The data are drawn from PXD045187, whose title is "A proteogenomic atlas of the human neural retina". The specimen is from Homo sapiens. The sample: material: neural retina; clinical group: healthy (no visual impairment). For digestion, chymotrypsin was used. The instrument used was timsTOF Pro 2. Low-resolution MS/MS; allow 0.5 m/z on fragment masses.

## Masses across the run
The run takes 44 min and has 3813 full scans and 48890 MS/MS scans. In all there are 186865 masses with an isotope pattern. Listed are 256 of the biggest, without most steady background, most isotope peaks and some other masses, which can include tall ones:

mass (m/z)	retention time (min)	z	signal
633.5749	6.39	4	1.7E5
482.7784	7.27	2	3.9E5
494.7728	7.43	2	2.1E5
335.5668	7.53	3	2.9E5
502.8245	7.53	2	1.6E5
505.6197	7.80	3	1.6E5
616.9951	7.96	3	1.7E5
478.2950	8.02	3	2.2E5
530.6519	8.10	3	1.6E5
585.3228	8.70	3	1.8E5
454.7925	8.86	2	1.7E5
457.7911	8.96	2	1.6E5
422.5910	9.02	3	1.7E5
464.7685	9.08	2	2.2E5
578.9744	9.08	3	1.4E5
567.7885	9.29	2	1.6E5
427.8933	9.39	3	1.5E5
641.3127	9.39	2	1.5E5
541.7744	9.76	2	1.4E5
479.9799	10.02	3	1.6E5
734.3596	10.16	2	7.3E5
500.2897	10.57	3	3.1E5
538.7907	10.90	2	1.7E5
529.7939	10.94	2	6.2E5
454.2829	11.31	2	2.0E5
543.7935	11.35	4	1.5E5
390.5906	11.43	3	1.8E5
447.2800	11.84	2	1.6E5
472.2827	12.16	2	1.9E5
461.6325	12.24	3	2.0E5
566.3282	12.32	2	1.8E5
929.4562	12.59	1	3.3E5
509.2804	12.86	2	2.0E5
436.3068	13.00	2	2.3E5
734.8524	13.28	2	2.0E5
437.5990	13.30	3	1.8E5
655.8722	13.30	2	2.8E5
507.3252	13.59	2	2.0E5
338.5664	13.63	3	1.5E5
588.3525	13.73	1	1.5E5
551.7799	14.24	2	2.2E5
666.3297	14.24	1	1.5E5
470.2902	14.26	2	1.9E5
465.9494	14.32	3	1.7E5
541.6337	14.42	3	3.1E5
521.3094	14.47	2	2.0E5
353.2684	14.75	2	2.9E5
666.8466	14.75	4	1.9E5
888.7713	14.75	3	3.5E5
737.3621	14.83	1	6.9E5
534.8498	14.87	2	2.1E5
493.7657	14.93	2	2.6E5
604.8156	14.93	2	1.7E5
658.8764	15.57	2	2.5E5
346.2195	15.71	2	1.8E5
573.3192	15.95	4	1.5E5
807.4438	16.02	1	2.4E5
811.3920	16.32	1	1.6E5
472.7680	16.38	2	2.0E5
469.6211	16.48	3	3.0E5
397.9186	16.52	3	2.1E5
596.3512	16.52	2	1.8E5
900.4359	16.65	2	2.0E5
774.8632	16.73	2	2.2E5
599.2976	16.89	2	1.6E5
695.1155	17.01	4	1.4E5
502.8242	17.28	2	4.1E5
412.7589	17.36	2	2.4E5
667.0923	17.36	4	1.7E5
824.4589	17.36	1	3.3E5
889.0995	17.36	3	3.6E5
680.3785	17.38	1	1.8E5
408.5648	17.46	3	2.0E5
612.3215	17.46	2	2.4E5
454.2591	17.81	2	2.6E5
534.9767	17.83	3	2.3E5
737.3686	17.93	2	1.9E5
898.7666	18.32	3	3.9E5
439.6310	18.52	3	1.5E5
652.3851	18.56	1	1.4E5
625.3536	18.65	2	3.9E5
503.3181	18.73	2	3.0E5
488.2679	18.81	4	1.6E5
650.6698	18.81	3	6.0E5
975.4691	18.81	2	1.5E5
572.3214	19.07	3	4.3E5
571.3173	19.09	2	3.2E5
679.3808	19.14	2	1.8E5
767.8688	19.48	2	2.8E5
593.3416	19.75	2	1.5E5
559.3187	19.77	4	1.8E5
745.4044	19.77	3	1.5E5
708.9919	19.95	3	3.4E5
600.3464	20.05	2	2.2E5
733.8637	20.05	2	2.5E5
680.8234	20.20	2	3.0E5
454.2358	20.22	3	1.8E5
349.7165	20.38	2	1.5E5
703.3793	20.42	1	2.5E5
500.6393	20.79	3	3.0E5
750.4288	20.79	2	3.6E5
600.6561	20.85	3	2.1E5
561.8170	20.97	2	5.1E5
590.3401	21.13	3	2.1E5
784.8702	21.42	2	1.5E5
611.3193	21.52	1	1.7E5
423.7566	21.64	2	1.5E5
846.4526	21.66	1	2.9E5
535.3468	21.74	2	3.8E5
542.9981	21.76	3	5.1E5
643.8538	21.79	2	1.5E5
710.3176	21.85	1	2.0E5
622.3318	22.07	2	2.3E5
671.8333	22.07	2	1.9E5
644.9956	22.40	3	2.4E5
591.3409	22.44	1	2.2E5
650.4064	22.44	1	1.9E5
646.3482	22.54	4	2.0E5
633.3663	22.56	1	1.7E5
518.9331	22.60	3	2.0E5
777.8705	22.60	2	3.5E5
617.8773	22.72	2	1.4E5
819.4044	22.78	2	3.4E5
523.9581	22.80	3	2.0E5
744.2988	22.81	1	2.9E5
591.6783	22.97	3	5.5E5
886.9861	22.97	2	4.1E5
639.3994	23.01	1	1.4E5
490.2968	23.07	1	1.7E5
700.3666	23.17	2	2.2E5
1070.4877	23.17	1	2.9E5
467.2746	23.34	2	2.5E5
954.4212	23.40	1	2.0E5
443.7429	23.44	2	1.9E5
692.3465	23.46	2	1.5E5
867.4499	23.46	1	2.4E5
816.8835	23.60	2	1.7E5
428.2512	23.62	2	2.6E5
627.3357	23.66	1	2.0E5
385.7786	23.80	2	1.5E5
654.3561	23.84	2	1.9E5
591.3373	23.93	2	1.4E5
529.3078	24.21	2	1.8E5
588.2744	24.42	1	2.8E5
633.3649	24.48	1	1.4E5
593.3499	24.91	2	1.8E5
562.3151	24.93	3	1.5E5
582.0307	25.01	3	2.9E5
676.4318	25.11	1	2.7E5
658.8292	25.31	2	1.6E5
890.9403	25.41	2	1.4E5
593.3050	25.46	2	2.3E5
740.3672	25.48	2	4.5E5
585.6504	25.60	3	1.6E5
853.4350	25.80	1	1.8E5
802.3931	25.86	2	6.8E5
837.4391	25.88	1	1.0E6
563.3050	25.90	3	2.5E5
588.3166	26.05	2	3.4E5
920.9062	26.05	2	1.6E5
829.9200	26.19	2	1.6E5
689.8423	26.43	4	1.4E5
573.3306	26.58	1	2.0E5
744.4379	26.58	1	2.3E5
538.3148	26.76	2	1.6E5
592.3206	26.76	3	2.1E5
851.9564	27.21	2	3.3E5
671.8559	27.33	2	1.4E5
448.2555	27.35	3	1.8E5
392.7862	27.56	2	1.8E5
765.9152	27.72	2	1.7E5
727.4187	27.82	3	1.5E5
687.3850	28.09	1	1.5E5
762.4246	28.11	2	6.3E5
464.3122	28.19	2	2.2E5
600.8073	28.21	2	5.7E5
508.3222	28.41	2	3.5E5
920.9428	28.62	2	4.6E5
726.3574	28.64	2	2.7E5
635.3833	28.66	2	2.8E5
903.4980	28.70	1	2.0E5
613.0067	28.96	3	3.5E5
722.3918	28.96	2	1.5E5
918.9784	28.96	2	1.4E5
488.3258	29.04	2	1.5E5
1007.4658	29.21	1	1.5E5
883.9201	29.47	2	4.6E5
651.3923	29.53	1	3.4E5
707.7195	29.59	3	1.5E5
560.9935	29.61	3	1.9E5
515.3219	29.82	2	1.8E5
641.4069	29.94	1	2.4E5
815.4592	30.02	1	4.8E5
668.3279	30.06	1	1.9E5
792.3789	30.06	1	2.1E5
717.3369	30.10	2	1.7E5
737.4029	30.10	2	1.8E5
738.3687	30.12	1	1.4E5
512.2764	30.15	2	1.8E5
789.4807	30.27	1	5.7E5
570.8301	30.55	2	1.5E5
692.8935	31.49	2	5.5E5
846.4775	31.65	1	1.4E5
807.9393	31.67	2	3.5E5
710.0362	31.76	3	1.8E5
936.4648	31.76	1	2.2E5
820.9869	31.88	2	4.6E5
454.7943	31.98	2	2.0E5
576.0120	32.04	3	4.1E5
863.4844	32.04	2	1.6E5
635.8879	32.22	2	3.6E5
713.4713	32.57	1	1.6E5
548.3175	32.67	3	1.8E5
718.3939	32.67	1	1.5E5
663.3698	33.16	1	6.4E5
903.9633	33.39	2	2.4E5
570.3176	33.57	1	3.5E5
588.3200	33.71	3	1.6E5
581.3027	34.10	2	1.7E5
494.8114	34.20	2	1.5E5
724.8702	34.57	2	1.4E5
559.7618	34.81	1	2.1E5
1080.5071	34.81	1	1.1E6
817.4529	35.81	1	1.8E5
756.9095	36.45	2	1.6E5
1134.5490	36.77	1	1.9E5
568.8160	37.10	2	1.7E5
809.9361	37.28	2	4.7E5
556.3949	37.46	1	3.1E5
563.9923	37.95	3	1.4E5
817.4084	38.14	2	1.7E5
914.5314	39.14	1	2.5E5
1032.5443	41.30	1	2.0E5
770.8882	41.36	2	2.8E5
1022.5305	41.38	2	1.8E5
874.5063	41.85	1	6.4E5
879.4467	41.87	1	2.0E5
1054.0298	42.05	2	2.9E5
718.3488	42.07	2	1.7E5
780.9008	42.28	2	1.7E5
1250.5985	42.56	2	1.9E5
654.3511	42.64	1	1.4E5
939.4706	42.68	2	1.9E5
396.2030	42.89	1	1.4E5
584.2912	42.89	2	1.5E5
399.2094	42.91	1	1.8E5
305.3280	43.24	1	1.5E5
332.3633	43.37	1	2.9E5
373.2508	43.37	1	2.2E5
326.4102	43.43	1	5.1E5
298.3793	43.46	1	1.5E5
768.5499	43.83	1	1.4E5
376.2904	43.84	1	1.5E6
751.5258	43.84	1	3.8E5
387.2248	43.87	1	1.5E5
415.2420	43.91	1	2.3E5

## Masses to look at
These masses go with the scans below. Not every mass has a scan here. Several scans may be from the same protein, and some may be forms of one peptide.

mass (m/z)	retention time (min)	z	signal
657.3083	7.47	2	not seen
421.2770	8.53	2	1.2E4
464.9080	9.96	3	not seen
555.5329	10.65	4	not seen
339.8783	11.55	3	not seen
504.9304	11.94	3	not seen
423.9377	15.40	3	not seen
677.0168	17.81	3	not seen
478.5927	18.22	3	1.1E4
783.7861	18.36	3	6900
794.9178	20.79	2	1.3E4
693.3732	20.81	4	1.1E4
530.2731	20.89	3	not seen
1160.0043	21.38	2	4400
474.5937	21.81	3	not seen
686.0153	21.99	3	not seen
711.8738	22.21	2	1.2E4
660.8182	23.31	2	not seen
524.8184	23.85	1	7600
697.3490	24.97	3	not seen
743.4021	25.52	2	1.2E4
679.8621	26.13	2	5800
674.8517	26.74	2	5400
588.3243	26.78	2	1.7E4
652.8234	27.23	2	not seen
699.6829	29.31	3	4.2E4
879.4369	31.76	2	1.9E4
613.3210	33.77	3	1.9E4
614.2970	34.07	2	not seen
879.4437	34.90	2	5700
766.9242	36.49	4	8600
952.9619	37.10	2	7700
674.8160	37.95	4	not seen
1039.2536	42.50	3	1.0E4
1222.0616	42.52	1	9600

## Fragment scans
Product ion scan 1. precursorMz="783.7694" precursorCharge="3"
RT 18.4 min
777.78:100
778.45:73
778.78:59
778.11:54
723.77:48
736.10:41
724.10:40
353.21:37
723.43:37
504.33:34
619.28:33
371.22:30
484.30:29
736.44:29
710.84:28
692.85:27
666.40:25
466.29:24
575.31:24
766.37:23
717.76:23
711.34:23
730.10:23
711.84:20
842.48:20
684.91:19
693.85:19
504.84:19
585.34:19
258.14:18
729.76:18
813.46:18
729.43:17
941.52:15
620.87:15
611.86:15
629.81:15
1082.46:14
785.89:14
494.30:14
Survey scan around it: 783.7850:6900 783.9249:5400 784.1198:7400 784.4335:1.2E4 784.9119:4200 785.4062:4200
Sequences that fit: {"GSPKVTKDGVTVAKSIDLKDKY": 0.60}
Protein: 60 kDa heat shock protein, mitochondrial (HSPD1, P10809), if the peptide is right
Assigned peaks: 353.21 b4-NH3+, 494.30 y13+++, 585.34 b12++, 611.86 b13-H2O++, 620.87 b13++, 666.40 y5+, 684.91 b14++, 723.77 b21+++, 736.10 y20+++, 777.78 p-H2O+++, 813.46 b8+, 842.48 b17++ or a9+

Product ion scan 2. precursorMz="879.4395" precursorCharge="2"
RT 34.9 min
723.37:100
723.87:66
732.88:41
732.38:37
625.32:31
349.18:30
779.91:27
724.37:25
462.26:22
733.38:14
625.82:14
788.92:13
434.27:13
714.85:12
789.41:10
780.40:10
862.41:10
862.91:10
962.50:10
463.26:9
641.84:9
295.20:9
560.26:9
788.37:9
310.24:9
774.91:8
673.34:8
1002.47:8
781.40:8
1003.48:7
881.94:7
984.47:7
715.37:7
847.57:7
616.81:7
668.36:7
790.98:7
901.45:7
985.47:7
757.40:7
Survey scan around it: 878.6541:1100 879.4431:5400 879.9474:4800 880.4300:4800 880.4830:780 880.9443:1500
Sequences that fit: {"YGQLPKFQDGDLTLY": 0.90}
Protein: Glutathione S-transferase P (GSTP1, P09211)
Assigned peaks: 295.20 y2+, 349.18 b3+, 434.27 a4+, 462.26 b4+, 463.26 b4+ 13C, 625.32 b11++, 732.38 b13++, 788.92 b14++ or y14-H2O++, 962.50 b8+

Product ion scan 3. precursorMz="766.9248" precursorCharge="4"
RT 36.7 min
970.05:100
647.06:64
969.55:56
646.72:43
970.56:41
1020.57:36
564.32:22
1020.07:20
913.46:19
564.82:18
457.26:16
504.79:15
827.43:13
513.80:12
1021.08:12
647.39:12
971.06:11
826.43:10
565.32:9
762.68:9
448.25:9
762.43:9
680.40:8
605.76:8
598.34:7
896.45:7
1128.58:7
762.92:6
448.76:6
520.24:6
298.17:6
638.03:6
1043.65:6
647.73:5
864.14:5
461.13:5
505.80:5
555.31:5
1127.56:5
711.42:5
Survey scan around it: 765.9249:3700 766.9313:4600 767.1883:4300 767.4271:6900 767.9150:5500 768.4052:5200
Sequences that fit: {"RC[+57.0215]IPALDSLTPANEDQKIGIEIIKRTL": 0.90}
Protein: 60 kDa heat shock protein, mitochondrial (HSPD1, P10809)
Assigned peaks: 457.26 b8++, 513.80 b9++, 564.32 b10++, 598.34 b5+, 647.06 y17+++, 711.42 b6+, 762.68 p-H2O++++, 826.43 b7+, 827.43 b15++, 896.45 b8-NH3+, 913.46 b8+, 970.05 y17++, 1020.57 y18++, 1127.56 b10+

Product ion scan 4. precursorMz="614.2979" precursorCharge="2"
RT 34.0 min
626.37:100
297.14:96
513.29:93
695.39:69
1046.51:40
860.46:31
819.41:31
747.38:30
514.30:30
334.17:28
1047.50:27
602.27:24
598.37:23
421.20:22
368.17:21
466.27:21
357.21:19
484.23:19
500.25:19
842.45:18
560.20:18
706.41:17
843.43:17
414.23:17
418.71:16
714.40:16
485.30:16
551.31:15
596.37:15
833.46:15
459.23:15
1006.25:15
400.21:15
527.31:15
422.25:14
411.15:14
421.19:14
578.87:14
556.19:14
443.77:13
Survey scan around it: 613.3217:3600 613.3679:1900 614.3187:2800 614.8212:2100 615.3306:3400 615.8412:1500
Sequences that fit: {"IVGDQISFADY": 0.99}
Protein: Glutathione S-transferase P (GSTP1, P09211)
Assigned peaks: 297.14 y2+, 357.21 a4+, 368.17 y3+, 513.29 b5+, 514.30 b5+ 13C, 598.37 a6+, 602.27 y5+, 626.37 b6+, 695.39 b7-H2O+, 842.45 b8-H2O+, 860.46 b8+, 1046.51 b10+, 1047.50 b10+ 13C

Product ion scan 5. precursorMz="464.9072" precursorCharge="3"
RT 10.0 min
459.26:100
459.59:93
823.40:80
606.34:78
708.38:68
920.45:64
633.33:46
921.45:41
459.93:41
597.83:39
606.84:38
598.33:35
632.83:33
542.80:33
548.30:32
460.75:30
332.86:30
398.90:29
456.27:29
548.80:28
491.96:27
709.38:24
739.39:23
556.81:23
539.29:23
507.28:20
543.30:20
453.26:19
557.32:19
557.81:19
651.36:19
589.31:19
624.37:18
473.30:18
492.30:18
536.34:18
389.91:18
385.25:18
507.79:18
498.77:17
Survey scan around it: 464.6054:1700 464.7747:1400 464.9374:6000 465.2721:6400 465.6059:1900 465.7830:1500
Sequences that fit: {"KSKEPDGDRVVY": 0.99}
Protein: CB1 cannabinoid receptor-interacting protein 1 (CNRIP1, Q96F85)
Assigned peaks: 456.27 b4-NH3+, 459.26 p-H2O+++, 473.30 b4+, 507.28 b9++, 536.34 y4+, 556.81 b10++, 589.31 y10++, 606.34 b11++, 632.83 y11++, 651.36 y5+, 708.38 y6+, 709.38 y6+ 13C, 823.40 y7+, 920.45 y8+, 921.45 y8+ 13C

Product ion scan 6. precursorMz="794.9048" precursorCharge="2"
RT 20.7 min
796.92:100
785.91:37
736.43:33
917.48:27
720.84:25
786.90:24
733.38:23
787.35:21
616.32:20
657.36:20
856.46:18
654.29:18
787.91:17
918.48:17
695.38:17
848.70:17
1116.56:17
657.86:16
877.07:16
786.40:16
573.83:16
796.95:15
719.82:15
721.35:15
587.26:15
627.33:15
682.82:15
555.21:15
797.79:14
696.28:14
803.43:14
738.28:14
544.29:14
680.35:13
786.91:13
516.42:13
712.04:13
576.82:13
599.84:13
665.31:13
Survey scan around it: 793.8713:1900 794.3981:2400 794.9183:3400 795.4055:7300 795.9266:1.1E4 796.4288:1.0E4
Sequences that fit: {"KTNEAQAIETARAW": 0.90}
Protein: Ubiquitin-conjugating enzyme E2 N (UBE2N, P61088) (or a close relative)
Assigned peaks: 544.29 b5+, 587.26 y5-NH3+, 654.29 b6-H2O+, 680.35 y12++, 733.38 y6+, 785.91 p-H2O++, 856.46 b8+, 917.48 y8+, 918.48 y8+ 13C, 1116.56 y10+

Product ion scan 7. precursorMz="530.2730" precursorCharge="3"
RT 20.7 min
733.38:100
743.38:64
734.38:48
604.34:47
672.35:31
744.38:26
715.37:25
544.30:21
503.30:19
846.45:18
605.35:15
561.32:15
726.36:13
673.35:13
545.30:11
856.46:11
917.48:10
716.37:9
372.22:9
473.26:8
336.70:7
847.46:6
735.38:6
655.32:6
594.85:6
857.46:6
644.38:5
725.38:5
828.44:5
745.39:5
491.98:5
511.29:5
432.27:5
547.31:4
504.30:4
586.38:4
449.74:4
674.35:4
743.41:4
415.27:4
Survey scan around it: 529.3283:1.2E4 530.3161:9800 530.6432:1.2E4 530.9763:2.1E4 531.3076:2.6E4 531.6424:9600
Same neutral mass as scan 6, at another charge and at about the same time. Shared peaks include scan 6's b5+, b8+, y6+ and y8+.
Sequences that fit: {"KTNEAQAIETARAW": 0.99}
Protein: Ubiquitin-conjugating enzyme E2 N (UBE2N, P61088) (or a close relative)
Assigned peaks: 336.70 b6++, 372.22 b7++, 432.27 y3+, 473.26 b4+, 503.30 y4+, 504.30 y4+ 13C, 544.30 b5+, 586.38 y5-H2O+, 604.34 y5+, 605.35 y5+ 13C, 644.38 a6+, 655.32 b6-NH3+, 672.35 b6+, 673.35 b6+ 13C, 715.37 y6-H2O+, 725.38 b7-H2O+, 726.36 b7-NH3+, 733.38 y6+, 734.38 y6+ 13C, 743.38 b7+, 846.45 y7+, 847.46 y7+ 13C, 856.46 b8+, 857.46 b8+ 13C, 917.48 y8+

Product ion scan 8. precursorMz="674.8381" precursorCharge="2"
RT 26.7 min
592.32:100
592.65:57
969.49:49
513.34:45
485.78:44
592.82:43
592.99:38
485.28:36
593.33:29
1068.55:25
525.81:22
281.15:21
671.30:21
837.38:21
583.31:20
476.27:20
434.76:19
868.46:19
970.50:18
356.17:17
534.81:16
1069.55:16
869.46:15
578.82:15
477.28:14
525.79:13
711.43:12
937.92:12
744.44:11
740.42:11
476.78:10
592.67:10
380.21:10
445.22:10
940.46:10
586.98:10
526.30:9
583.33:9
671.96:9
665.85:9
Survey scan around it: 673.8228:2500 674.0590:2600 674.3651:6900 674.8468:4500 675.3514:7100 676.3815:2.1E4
Sequences that fit: {"VGRSLPEETVDF": 0.90}
Protein: Sulfotransferase 1A1 (SULT1A1, P50225)
Assigned peaks: 281.15 y2+, 380.21 y3+, 434.76 b8++, 485.28 a5+ or b9++, 513.34 b5+, 534.81 b10++, 592.65 b11++, 593.33 b6-NH3+, 665.85 p-H2O++, 711.43 a7+, 868.46 b8+, 969.49 b9+, 970.50 b9+ 13C, 1068.55 b10+, 1069.55 b10+ 13C

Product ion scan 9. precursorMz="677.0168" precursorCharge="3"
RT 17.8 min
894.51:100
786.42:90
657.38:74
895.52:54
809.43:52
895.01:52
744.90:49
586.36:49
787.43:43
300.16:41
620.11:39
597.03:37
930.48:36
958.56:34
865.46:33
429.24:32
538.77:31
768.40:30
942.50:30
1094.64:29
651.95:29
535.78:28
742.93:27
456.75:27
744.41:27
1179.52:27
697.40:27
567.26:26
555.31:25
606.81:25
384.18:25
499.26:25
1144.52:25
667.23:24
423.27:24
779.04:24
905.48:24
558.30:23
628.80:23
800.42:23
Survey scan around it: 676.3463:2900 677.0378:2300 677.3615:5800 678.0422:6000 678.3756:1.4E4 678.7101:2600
Sequences that fit: {"NNALESKTAASGVEANSRPL": 0.99}
Protein: PDZ and LIM domain protein 1 (PDLIM1, O00151)
Assigned peaks: 300.16 b3+, 586.36 y5+, 657.38 y6+, 744.41 y15++, 768.40 y7-H2O+, 786.42 y7+, 787.43 y7+ 13C, 865.46 y17++, 942.50 y9+, 1144.52 b12+

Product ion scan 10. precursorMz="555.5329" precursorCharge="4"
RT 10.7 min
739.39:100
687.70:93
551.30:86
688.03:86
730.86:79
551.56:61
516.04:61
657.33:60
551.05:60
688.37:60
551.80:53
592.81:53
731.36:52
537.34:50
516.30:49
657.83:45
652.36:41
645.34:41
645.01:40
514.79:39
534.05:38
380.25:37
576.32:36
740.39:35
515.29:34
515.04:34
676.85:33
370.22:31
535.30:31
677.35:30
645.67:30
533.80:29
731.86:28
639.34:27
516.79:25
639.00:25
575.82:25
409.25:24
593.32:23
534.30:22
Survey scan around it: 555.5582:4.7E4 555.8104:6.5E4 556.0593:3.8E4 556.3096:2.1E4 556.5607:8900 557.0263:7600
Sequences that fit: {"SAKEKSKFEDMAKSDKARY": 0.99}
Protein: High mobility group protein B2 (HMGB2, P26583)
Assigned peaks: 409.25 y3+, 535.30 y9++, 537.34 y4+, 551.30 p-H2O++++, 575.82 b10++, 592.81 y10++, 652.36 y5+, 657.33 y11++, 676.85 b12++, 730.86 y12++, 739.39 y6+, 740.39 y6+ 13C

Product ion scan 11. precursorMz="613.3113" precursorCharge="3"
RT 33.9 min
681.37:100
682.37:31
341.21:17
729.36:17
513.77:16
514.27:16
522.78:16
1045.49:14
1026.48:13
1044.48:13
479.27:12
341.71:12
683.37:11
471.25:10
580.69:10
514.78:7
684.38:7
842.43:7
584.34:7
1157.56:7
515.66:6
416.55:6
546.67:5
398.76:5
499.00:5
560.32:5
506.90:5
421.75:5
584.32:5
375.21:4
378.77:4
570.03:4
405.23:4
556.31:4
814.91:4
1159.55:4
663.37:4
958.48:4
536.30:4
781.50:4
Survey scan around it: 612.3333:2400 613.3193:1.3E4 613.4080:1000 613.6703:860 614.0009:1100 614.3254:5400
Sequences that fit: unassigned

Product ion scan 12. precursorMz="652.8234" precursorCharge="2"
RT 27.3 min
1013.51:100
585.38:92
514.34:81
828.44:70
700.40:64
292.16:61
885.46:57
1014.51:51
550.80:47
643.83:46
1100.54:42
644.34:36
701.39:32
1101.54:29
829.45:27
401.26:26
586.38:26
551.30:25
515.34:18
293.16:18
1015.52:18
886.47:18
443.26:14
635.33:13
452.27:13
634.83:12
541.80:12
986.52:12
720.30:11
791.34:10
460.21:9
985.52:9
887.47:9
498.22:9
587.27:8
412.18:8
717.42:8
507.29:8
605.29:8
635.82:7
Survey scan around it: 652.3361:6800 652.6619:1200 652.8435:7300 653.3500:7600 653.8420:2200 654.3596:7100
Sequences that fit: {"RMLLADQGQSW": 0.99}
Protein: Glutathione S-transferase P (GSTP1, P09211)
Assigned peaks: 292.16 y2+, 401.26 b3+, 443.26 b8++, 460.21 y4-NH3+, 507.29 b9++, 514.34 b4+, 515.34 b4+ 13C, 550.80 b10++, 585.38 b5+, 586.38 b5+ 13C, 605.29 y5+, 643.83 p-H2O++, 700.40 b6+, 701.39 b6+ 13C, 720.30 y6+, 791.34 y7+, 828.44 b7+, 829.45 b7+ 13C, 885.46 b8+, 985.52 a9+, 1013.51 b9+, 1014.51 b9+ 13C, 1100.54 b10+, 1101.54 b10+ 13C

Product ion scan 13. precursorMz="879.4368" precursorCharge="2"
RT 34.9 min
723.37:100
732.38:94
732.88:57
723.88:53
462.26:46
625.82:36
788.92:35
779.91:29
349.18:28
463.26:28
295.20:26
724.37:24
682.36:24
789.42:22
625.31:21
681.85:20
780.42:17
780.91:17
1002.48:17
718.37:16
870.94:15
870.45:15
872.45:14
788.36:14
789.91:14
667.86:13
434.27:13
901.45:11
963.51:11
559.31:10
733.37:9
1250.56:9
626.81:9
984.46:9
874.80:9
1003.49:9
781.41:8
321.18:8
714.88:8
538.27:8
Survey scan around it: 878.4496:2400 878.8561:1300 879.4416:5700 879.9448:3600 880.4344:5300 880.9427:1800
Same precursor as scan 2 and at about the same time. Shared peaks include scan 2's b3+, b4+, b11++, b13++ and y2+.
Sequences that fit: {"YGQLPKFQDGDLTLY": 0.99}
Protein: Glutathione S-transferase P (GSTP1, P09211)
Assigned peaks: 295.20 y2+, 321.18 a3+, 349.18 b3+, 434.27 a4+, 462.26 b4+, 559.31 b5+, 625.31 b11++, 732.38 b13++, 788.92 b14++ or y14-H2O++, 870.45 p-H2O++

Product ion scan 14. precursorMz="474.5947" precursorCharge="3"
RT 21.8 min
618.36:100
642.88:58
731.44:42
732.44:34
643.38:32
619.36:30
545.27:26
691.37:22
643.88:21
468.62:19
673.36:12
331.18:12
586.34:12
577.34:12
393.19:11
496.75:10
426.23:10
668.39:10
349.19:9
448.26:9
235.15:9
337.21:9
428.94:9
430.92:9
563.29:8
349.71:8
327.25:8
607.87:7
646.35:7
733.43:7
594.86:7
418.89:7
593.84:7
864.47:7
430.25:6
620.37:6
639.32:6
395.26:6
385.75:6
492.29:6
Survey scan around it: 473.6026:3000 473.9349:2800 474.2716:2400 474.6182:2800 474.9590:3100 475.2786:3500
Sequences that fit: {"HPNVDKLGRIC[+57.0215]L": 0.99}
Protein: Ubiquitin-conjugating enzyme E2 N (UBE2N, P61088)
Assigned peaks: 235.15 b2+, 331.18 b3-H2O+, 337.21 b6-H2O++, 349.19 b3+, 428.94 y11+++, 448.26 b4+, 468.62 p-H2O+++, 545.27 b5-H2O+, 563.29 b5+, 618.36 y5+, 619.36 y5+ 13C, 642.88 y11++, 673.36 b6-H2O+, 691.37 b6+, 731.44 y6+

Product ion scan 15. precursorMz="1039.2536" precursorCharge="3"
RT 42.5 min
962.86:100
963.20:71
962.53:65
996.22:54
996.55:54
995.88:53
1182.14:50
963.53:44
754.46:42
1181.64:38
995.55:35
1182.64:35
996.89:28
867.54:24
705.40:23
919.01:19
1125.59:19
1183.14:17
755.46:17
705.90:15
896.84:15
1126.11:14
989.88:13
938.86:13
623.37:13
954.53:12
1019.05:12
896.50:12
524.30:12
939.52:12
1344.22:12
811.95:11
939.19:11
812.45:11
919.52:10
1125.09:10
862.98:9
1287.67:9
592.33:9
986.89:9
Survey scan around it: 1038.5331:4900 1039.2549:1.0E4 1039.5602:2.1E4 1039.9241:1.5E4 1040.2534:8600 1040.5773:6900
Sequences that fit: {"AIRNDEELNKLLGGVTIAQGGVLPNIQAVL": 0.90}
Protein: Histone H2AX (H2AX, P16104) (or a close relative)
Assigned peaks: 592.33 b10++, 705.40 b12++, 754.46 y7+, 755.46 y7+ 13C, 811.95 b15++, 867.54 y8+, 896.50 b26+++, 919.01 b17++, 939.19 b27+++, 954.53 b18++, 962.86 b28+++, 995.88 b29+++, 1019.05 b19++, 1125.59 b22++, 1182.14 b23++, 1287.67 b25++, 1344.22 b26++

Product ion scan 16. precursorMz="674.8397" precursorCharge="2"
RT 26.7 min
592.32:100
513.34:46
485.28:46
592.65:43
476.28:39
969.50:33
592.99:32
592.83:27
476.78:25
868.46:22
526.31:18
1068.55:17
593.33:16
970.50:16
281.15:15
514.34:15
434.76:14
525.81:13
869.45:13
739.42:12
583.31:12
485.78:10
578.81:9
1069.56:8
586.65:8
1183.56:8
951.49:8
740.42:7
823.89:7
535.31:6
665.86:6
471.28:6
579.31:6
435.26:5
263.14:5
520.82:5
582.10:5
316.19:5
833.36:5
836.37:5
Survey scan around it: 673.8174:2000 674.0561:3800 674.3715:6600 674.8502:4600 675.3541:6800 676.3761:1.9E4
The same precursor as scan 8 and at about the same time. Shared peaks include scan 8's b5+, b8+, b8++, b9+, b10+, b11++ and y2+.
Sequences that fit: {"VGRSLPEETVDF": 0.99}
Protein: Sulfotransferase 1A1 (SULT1A1, P50225)
Assigned peaks: 263.14 y2-H2O+, 281.15 y2+, 434.76 b8++, 485.28 a5+ or b9++, 513.34 b5+, 514.34 b5+ 13C, 592.65 b11++, 665.86 p-H2O++, 739.42 b7+ or y6+, 836.37 y7+, 868.46 b8+, 869.45 b8+ 13C, 951.49 b9-H2O+, 969.50 b9+, 970.50 b9+ 13C, 1068.55 b10+, 1069.56 b10+ 13C, 1183.56 b11+

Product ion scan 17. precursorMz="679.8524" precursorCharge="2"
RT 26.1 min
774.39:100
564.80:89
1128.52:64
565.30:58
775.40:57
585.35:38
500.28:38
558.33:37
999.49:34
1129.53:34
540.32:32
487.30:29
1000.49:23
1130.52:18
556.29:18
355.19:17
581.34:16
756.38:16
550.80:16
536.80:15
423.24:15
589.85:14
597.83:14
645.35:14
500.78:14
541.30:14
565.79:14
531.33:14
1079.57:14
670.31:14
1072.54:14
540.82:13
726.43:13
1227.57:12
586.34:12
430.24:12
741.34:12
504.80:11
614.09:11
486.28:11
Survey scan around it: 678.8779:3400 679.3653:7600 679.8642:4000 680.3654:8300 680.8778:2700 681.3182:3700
Sequences that fit: {"KMNLASEPQEVL": 0.99}
Protein: PDZ and LIM domain protein 1 (PDLIM1, O00151)
Assigned peaks: 487.30 b4+, 500.28 b9++, 540.32 b5-H2O+, 558.33 b5+, 564.80 b10++, 585.35 y5+, 586.34 y5+ 13C, 645.35 b6+, 756.38 b7-H2O+, 774.39 b7+, 775.40 b7+ 13C, 999.49 b9+, 1000.49 b9+ 13C, 1128.52 b10+, 1129.53 b10+ 13C, 1227.57 b11+

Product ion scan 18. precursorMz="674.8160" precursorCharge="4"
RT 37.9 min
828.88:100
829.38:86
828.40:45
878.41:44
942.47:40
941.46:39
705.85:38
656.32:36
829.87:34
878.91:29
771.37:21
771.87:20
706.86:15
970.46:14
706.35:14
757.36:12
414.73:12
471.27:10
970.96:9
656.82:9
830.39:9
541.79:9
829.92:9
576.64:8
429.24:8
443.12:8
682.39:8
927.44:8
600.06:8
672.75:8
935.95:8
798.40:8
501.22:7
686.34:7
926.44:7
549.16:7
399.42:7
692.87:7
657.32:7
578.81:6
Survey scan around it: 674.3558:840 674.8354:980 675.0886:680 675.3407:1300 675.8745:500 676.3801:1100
Sequences that fit: {"GKDQQEAALVDMVNDGVEDLRCKY": 0.90}
Protein: Glutathione S-transferase P (GSTP1, P09211)
Assigned peaks: 399.42 y6++, 414.73 b8++, 429.24 b4+, 471.27 b9++ or y12+++, 541.79 y9++, 656.32 y11++, 682.39 y5+, 686.34 b6+, 705.85 y12++, 757.36 b7+, 771.37 y13++, 828.40 b8+, 828.88 y14++, 878.41 y15++, 926.44 y7+, 941.46 b9+, 970.46 y17++

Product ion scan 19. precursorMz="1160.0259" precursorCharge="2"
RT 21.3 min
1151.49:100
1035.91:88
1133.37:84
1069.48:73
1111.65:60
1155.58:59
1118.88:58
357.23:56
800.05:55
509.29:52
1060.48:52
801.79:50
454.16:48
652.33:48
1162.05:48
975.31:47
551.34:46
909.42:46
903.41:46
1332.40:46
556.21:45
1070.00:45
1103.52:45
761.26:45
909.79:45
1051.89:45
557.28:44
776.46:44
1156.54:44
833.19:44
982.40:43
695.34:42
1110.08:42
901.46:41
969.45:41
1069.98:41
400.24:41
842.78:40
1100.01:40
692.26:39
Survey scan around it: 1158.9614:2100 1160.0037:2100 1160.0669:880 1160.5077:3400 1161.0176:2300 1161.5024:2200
Sequences that fit: no peptide assigned

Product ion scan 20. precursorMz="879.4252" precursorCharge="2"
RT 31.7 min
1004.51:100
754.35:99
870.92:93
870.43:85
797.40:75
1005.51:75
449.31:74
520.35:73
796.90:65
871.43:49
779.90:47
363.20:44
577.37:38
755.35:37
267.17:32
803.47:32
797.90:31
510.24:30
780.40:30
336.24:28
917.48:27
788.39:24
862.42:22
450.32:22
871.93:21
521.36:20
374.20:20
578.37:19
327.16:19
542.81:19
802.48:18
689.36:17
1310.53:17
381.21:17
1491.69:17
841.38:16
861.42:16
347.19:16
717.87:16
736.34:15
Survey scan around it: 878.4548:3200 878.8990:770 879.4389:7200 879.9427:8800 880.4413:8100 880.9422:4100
Sequences that fit: {"HVVIAGPQDSPFEGGTF": 0.99}
Protein: Ubiquitin-conjugating enzyme E2 N (UBE2N, P61088)
Assigned peaks: 267.17 y2+, 336.24 b3+, 363.20 y4-H2O+, 381.21 y4+, 449.31 b4+, 450.32 b4+ 13C, 510.24 y5+, 520.35 b5+, 521.36 b5+ 13C, 577.37 b6+, 578.37 b6+ 13C, 689.36 b13++, 717.87 b14++, 736.34 y7-H2O+, 754.35 y7+, 755.35 y7+ 13C, 796.90 b16++, 802.48 b8+, 841.38 y8+, 870.43 p-H2O++, 917.48 b9+, 1004.51 b10+, 1005.51 b10+ 13C, 1491.69 b15+

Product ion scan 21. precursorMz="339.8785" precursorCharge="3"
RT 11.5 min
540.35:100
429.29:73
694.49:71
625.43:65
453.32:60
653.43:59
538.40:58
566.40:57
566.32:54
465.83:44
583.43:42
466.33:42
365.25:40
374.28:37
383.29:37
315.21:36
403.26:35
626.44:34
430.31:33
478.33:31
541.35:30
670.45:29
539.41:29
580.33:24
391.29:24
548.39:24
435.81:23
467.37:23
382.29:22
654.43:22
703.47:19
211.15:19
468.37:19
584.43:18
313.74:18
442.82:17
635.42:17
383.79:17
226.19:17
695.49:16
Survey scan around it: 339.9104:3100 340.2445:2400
Sequences that fit: {"SARPKLKAF": 0.99}
Protein: Glutathione S-transferase P (GSTP1, P09211)
Assigned peaks: 315.21 b3+, 365.25 y3+, 382.29 b7-H2O++, 391.29 b7++, 465.83 y8++, 478.33 y4+, 540.35 b5+, 541.35 b5+ 13C, 635.42 b6-H2O+, 653.43 b6+, 654.43 b6+ 13C, 703.47 y6+

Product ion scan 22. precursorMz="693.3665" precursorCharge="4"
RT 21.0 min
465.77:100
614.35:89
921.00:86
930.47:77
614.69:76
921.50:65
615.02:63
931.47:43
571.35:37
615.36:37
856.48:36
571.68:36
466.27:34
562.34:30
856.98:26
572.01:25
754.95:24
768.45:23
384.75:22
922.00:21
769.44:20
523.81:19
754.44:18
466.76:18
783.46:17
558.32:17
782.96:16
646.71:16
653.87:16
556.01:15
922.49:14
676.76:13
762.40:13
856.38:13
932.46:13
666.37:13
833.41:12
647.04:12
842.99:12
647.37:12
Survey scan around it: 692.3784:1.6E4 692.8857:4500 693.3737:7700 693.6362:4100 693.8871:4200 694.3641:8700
Sequences that fit: {"DGRTKPIPKKGTVEGFEPADNKC[+57.0215]LL": 0.90}
Protein: Signal recognition particle 14 kDa protein (SRP14, P37108)
Assigned peaks: 384.75 b7++, 465.77 y8++, 558.32 b5+, 571.35 b16+++, 614.35 b17+++, 647.37 y5+, 754.44 b14++, 762.40 y6+, 768.45 b7+, 782.96 b15++, 833.41 y7+, 842.99 b23+++, 856.48 b16++, 921.00 b17++, 930.47 y8+, 931.47 y8+ 13C

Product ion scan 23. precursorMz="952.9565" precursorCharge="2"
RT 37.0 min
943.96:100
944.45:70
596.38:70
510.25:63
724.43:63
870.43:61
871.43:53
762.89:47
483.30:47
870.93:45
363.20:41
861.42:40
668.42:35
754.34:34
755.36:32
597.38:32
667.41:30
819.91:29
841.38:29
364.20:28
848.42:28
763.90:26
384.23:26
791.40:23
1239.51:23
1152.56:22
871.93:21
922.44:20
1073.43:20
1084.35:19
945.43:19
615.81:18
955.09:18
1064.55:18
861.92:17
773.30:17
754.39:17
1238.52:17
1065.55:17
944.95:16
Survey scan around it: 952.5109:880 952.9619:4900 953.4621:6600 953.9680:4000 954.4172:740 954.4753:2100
Relative to scan 20, this peptide measures about 147.06 Da heavier. Shared peaks include scan 20's y5+, y7+ and y8+. Shifted by that mass: scan 20's b3+ to 483.30 (b4+ here), b4+ to 596.38 (b5+ here), b5+ to 667.41 (b6+ here), b6+ to 724.43 (b7+ here), b9+ to 1064.55 (b10+ here).
Sequences that fit: {"FHVVIAGPQDSPFEGGTF": 0.99}
Protein: Ubiquitin-conjugating enzyme E2 N (UBE2N, P61088)
Assigned peaks: 384.23 b3+, 483.30 b4+, 510.25 y5+, 596.38 b5+, 597.38 b5+ 13C, 667.41 b6+, 724.43 b7+, 754.34 y7+, 762.89 b14++, 791.40 b15++, 819.91 b16++, 841.38 y8+, 870.43 b17++ or y17-H2O++, 943.96 p-H2O++, 1064.55 b10+, 1084.35 y10+, 1238.52 y12+

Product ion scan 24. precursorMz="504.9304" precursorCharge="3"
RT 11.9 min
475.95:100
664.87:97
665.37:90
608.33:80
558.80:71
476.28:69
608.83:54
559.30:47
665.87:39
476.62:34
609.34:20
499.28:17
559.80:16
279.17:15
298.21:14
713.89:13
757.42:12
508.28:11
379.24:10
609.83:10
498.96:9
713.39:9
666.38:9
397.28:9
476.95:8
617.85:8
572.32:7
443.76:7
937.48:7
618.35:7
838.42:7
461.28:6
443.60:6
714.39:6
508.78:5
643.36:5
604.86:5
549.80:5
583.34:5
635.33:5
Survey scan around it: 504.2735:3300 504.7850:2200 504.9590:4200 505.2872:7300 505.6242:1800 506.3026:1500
Sequences that fit: {"SPLVTEEGKRHPY": 0.99}
Protein: PDZ and LIM domain protein 1 (PDLIM1, O00151)
Assigned peaks: 279.17 y2+, 298.21 b3+, 397.28 b4+, 475.95 y12+++, 498.96 p-H2O+++, 508.28 y8++, 558.80 y9++, 572.32 y4+, 608.33 y10++, 617.85 b11++, 664.87 y11++, 713.39 y12++, 757.42 y6+

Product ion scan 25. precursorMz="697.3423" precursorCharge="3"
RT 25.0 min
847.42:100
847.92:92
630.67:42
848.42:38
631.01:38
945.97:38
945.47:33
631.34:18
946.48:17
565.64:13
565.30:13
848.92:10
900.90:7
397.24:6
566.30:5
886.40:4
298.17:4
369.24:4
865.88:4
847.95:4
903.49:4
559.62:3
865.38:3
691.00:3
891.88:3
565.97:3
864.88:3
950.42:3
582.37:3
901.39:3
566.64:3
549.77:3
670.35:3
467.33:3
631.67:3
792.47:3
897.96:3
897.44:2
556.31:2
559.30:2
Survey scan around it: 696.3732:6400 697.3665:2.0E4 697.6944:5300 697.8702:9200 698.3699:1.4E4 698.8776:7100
Sequences that fit: {"AEPVPGIKAEPDESNARYF": 0.90}
Protein: Ubiquitin-conjugating enzyme E2 N (UBE2N, P61088) (or a close relative)
Assigned peaks: 298.17 b3+, 397.24 b4+, 467.33 y3-H2O+, 549.77 y9++, 556.31 y4+, 565.64 y15+++, 630.67 y17+++, 670.35 y5+, 792.47 b8+, 847.42 y15++, 886.40 y7+, 945.97 y17++

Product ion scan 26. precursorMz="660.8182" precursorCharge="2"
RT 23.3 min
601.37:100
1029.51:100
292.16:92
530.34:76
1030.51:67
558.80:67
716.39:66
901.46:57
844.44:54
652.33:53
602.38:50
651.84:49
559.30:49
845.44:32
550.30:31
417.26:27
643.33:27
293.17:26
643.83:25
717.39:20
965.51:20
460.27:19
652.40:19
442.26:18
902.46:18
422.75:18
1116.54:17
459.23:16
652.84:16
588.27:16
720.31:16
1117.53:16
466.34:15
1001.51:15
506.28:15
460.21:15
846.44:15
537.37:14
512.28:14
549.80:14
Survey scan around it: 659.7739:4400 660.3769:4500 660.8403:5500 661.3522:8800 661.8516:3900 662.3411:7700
Compared with scan 12, the neutral mass is about 15.99 Da heavier. Shared peaks include that scan's y2+ and y6+. Moved by the same mass: that scan's b3+ to 417.26, b4+ to 530.34, b5+ to 601.37, b6+ to 716.39, b7+ to 844.44.
Sequences that fit: {"RM[+15.9949]LLADQGQSW": 0.99}
Protein: Glutathione S-transferase P (GSTP1, P09211)
Assigned peaks: 292.16 y2+, 417.26 b3+, 422.75 b7++, 459.23 y4-H2O+, 460.27 y4-NH3+, 512.28 b4-H2O+, 530.34 b4+, 558.80 b10++, 588.27 y5-NH3+, 601.37 b5+, 602.38 b5+ 13C, 651.84 p-H2O++, 716.39 b6+, 717.39 b6+ 13C, 720.31 y6+, 844.44 b7+, 845.44 b7+ 13C, 901.46 b8+, 902.46 b8+ 13C, 1001.51 a9+, 1029.51 b9+, 1030.51 b9+ 13C, 1116.54 b10+

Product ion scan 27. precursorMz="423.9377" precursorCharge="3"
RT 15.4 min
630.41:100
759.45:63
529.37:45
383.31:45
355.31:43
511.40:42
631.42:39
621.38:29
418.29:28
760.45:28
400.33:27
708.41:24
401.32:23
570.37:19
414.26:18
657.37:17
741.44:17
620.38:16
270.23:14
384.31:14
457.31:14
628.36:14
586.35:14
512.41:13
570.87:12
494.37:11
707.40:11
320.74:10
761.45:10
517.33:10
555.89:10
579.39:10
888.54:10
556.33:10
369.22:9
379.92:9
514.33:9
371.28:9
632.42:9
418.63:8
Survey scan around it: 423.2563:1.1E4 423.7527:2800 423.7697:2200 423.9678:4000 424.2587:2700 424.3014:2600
Sequences that fit: {"RIIKETQRLL": 0.99}
Protein: Ubiquitin-conjugating enzyme E2 N (UBE2N, P61088) (or a close relative)
Assigned peaks: 270.23 b2+, 320.74 b5++, 355.31 a3+, 371.28 b6++ or y6-H2O++, 383.31 b3+, 401.32 y3+, 418.29 p-H2O+++, 494.37 b4-NH3+, 511.40 b4+, 512.41 b4+ 13C, 529.37 y4+, 630.41 y5+, 631.42 y5+ 13C, 741.44 b6+, 759.45 y6+, 760.45 y6+ 13C

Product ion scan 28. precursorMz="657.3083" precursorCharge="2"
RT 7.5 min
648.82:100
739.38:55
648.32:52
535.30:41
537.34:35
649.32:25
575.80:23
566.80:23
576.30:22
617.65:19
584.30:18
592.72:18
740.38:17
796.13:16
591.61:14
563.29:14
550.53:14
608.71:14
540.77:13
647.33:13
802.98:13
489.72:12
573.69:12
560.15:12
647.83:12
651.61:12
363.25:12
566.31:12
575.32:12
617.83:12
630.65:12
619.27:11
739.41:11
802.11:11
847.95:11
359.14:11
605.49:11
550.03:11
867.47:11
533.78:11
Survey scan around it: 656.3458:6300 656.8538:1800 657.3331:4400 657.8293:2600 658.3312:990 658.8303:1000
Compared with scan 10, this peptide measures about 905.50 Da lighter. Shared peaks include scan 10's y4+, y6+ and y9++.
Sequences that fit: {"EDMAKSDKARY": 0.99}
Protein: High mobility group protein B2 (HMGB2, P26583)
Assigned peaks: 535.30 y9++, 537.34 y4+, 575.32 b5+, 648.32 p-H2O++, 739.38 y6+, 867.47 y7+

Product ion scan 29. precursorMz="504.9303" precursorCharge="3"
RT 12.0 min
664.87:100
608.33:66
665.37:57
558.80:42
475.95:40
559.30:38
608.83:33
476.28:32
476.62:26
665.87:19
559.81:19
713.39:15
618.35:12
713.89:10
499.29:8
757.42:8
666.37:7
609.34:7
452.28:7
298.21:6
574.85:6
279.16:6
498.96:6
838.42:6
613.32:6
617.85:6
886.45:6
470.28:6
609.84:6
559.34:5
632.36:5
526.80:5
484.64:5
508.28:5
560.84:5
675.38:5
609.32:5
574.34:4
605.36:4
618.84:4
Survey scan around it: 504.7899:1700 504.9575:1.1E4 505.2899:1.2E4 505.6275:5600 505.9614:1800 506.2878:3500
The same precursor as scan 24 and at about the same time. The peaks in common include scan 24's y2+, y6+, y8++, y9++, y10++, y11++, y12++ and y12+++.
Sequences that fit: {"SPLVTEEGKRHPY": 0.99}
Protein: PDZ and LIM domain protein 1 (PDLIM1, O00151)
Assigned peaks: 279.16 y2+, 298.21 b3+, 475.95 y12+++, 508.28 y8++, 558.80 y9++, 608.33 y10++, 617.85 b11++, 664.87 y11++, 713.39 y12++, 757.42 y6+, 886.45 y7+

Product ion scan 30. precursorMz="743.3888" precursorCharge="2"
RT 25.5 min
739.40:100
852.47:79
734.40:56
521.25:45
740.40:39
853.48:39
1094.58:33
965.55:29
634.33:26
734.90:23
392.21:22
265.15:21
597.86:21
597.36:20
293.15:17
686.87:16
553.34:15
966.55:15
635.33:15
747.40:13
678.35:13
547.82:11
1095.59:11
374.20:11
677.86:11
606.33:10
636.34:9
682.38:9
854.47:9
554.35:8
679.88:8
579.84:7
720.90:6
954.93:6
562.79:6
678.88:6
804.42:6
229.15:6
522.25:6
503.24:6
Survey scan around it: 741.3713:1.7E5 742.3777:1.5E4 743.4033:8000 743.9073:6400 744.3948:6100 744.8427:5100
Sequences that fit: {"EYVEILGEQRHL": 0.99}
Protein: Splicing factor 3A subunit 3 (SF3A3, Q12874)
Assigned peaks: 265.15 a2+, 293.15 b2+, 374.20 b3-H2O+, 392.21 b3+, 503.24 b4-H2O+, 521.25 b4+, 522.25 b4+ 13C, 547.82 y9++, 553.34 y4+, 597.36 y10++, 606.33 a5+, 634.33 b5+, 677.86 b11++, 682.38 y5+, 734.40 p-H2O++, 739.40 y6+, 740.40 y6+ 13C, 747.40 b6+, 804.42 b7+, 852.47 y7+, 853.48 y7+ 13C, 965.55 y8+, 966.55 y8+ 13C, 1094.58 y9+, 1095.59 y9+ 13C

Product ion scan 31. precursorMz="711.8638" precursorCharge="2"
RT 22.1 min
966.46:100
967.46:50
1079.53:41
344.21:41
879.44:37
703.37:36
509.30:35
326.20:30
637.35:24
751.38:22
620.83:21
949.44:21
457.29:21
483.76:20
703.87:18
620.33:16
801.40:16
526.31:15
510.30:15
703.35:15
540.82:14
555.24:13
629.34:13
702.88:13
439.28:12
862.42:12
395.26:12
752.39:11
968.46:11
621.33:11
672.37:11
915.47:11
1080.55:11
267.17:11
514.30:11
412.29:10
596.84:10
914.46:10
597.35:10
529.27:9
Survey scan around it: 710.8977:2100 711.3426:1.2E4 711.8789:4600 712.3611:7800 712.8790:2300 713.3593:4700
Sequences that fit: {"ETLLSQNQGGKTF": 0.99}
Protein: Glutathione S-transferase P (GSTP1, P09211)
Assigned peaks: 267.17 y2+, 326.20 b3-H2O+, 344.21 b3+, 395.26 y3+, 439.28 b4-H2O+, 457.29 b4+, 483.76 y9++, 509.30 y5+, 510.30 y5+ 13C, 526.31 b5-H2O+, 596.84 y11++, 620.33 y6-NH3+, 629.34 b12++, 637.35 y6+, 672.37 b6+, 702.88 p-H2O++, 751.38 y7+, 752.39 y7+ 13C, 862.42 y8-NH3+, 879.44 y8+, 914.46 b8+, 949.44 y9-NH3+, 966.46 y9+, 967.46 y9+ 13C, 1079.53 y10+, 1080.55 y10+ 13C

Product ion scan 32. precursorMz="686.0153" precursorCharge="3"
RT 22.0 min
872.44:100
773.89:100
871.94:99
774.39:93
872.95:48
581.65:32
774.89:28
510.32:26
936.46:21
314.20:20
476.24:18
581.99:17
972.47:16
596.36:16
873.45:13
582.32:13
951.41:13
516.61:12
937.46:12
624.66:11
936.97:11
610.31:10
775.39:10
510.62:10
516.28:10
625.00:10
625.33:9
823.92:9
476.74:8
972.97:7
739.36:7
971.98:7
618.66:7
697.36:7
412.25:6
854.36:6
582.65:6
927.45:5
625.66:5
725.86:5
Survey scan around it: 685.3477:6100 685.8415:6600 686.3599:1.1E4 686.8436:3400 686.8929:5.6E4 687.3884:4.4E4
Sequences that fit: {"LAEPVPGIKAEPDESNARY": 0.99}
Protein: Ubiquitin-conjugating enzyme E2 N (UBE2N, P61088) (or a close relative)
Assigned peaks: 314.20 b3+, 476.24 y8++, 510.32 b5+, 516.61 y14+++, 581.65 y16+++, 610.31 y5+, 624.66 y17+++, 739.36 y6+, 773.89 y14++, 854.36 y7+, 871.94 y16++, 927.45 y17-H2O++, 936.46 y17++, 951.41 y8+, 972.47 y18++

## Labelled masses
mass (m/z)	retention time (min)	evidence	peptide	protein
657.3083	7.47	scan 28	EDMAKSDKARY	HMGB2
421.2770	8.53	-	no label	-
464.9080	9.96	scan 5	KSKEPDGDRVVY	CNRIP1
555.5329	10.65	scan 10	SAKEKSKFEDMAKSDKARY	HMGB2
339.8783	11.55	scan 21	SARPKLKAF	GSTP1
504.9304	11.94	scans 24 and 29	SPLVTEEGKRHPY	PDLIM1
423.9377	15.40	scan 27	RIIKETQRLL	UBE2N (or a close relative)
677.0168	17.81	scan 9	NNALESKTAASGVEANSRPL	PDLIM1
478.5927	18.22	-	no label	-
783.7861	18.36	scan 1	GSPKVTKDGVTVAKSIDLKDKY (uncertain)	HSPD1, if the peptide is right
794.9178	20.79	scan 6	KTNEAQAIETARAW	UBE2N (or a close relative)
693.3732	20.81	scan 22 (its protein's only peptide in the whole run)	DGRTKPIPKKGTVEGFEPADNKC[+57.0215]LL	SRP14 (rests on one peptide)
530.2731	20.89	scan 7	KTNEAQAIETARAW	UBE2N (or a close relative)
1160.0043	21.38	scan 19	no label	-
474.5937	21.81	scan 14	HPNVDKLGRIC[+57.0215]L	UBE2N
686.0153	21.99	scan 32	LAEPVPGIKAEPDESNARY	UBE2N (or a close relative)
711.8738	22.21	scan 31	ETLLSQNQGGKTF	GSTP1
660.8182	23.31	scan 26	RM[+15.9949]LLADQGQSW	GSTP1
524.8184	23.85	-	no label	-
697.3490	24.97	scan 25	AEPVPGIKAEPDESNARYF	UBE2N (or a close relative)
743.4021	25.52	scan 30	EYVEILGEQRHL	SF3A3
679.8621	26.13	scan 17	KMNLASEPQEVL	PDLIM1
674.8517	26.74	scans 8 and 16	VGRSLPEETVDF	SULT1A1
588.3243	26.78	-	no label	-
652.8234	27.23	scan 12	RMLLADQGQSW	GSTP1
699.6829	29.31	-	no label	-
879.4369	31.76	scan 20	HVVIAGPQDSPFEGGTF	UBE2N
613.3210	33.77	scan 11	no label	-
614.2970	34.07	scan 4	IVGDQISFADY	GSTP1
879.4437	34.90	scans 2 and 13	YGQLPKFQDGDLTLY	GSTP1
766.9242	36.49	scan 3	RC[+57.0215]IPALDSLTPANEDQKIGIEIIKRTL	HSPD1
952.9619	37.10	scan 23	FHVVIAGPQDSPFEGGTF	UBE2N
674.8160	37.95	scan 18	GKDQQEAALVDMVNDGVEDLRCKY	GSTP1
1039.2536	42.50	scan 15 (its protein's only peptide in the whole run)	AIRNDEELNKLLGGVTIAQGGVLPNIQAVL	H2AX (or a close relative) (rests on one peptide)
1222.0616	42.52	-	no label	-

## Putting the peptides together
- Scans 2, 4, 12, 13, 18, 21, 26 and 31: 6 peptides of Glutathione S-transferase P (GSTP1, P09211). These scans cover residues 19-29, 50-64, 81-104, 131-154 and 185-193 of its 210 residues.
- Scans 6, 7, 14, 20, 23, 25, 27 and 32: 7 peptides of Ubiquitin-conjugating enzyme E2 N (UBE2N, P61088). These scans cover residues 7-52, 77-88 and 130-143 of its 152 residues. 4 of the peptides could also come from a close relative.
- Scans 9, 17, 24 and 29: 3 peptides of PDZ and LIM domain protein 1 (PDLIM1, O00151). These scans cover residues 90-114 and 160-179 of its 329 residues.
- Scans 10 and 28: 2 peptides of High mobility group protein B2 (HMGB2, P26583). These scans cover residues 53-71 of its 209 residues.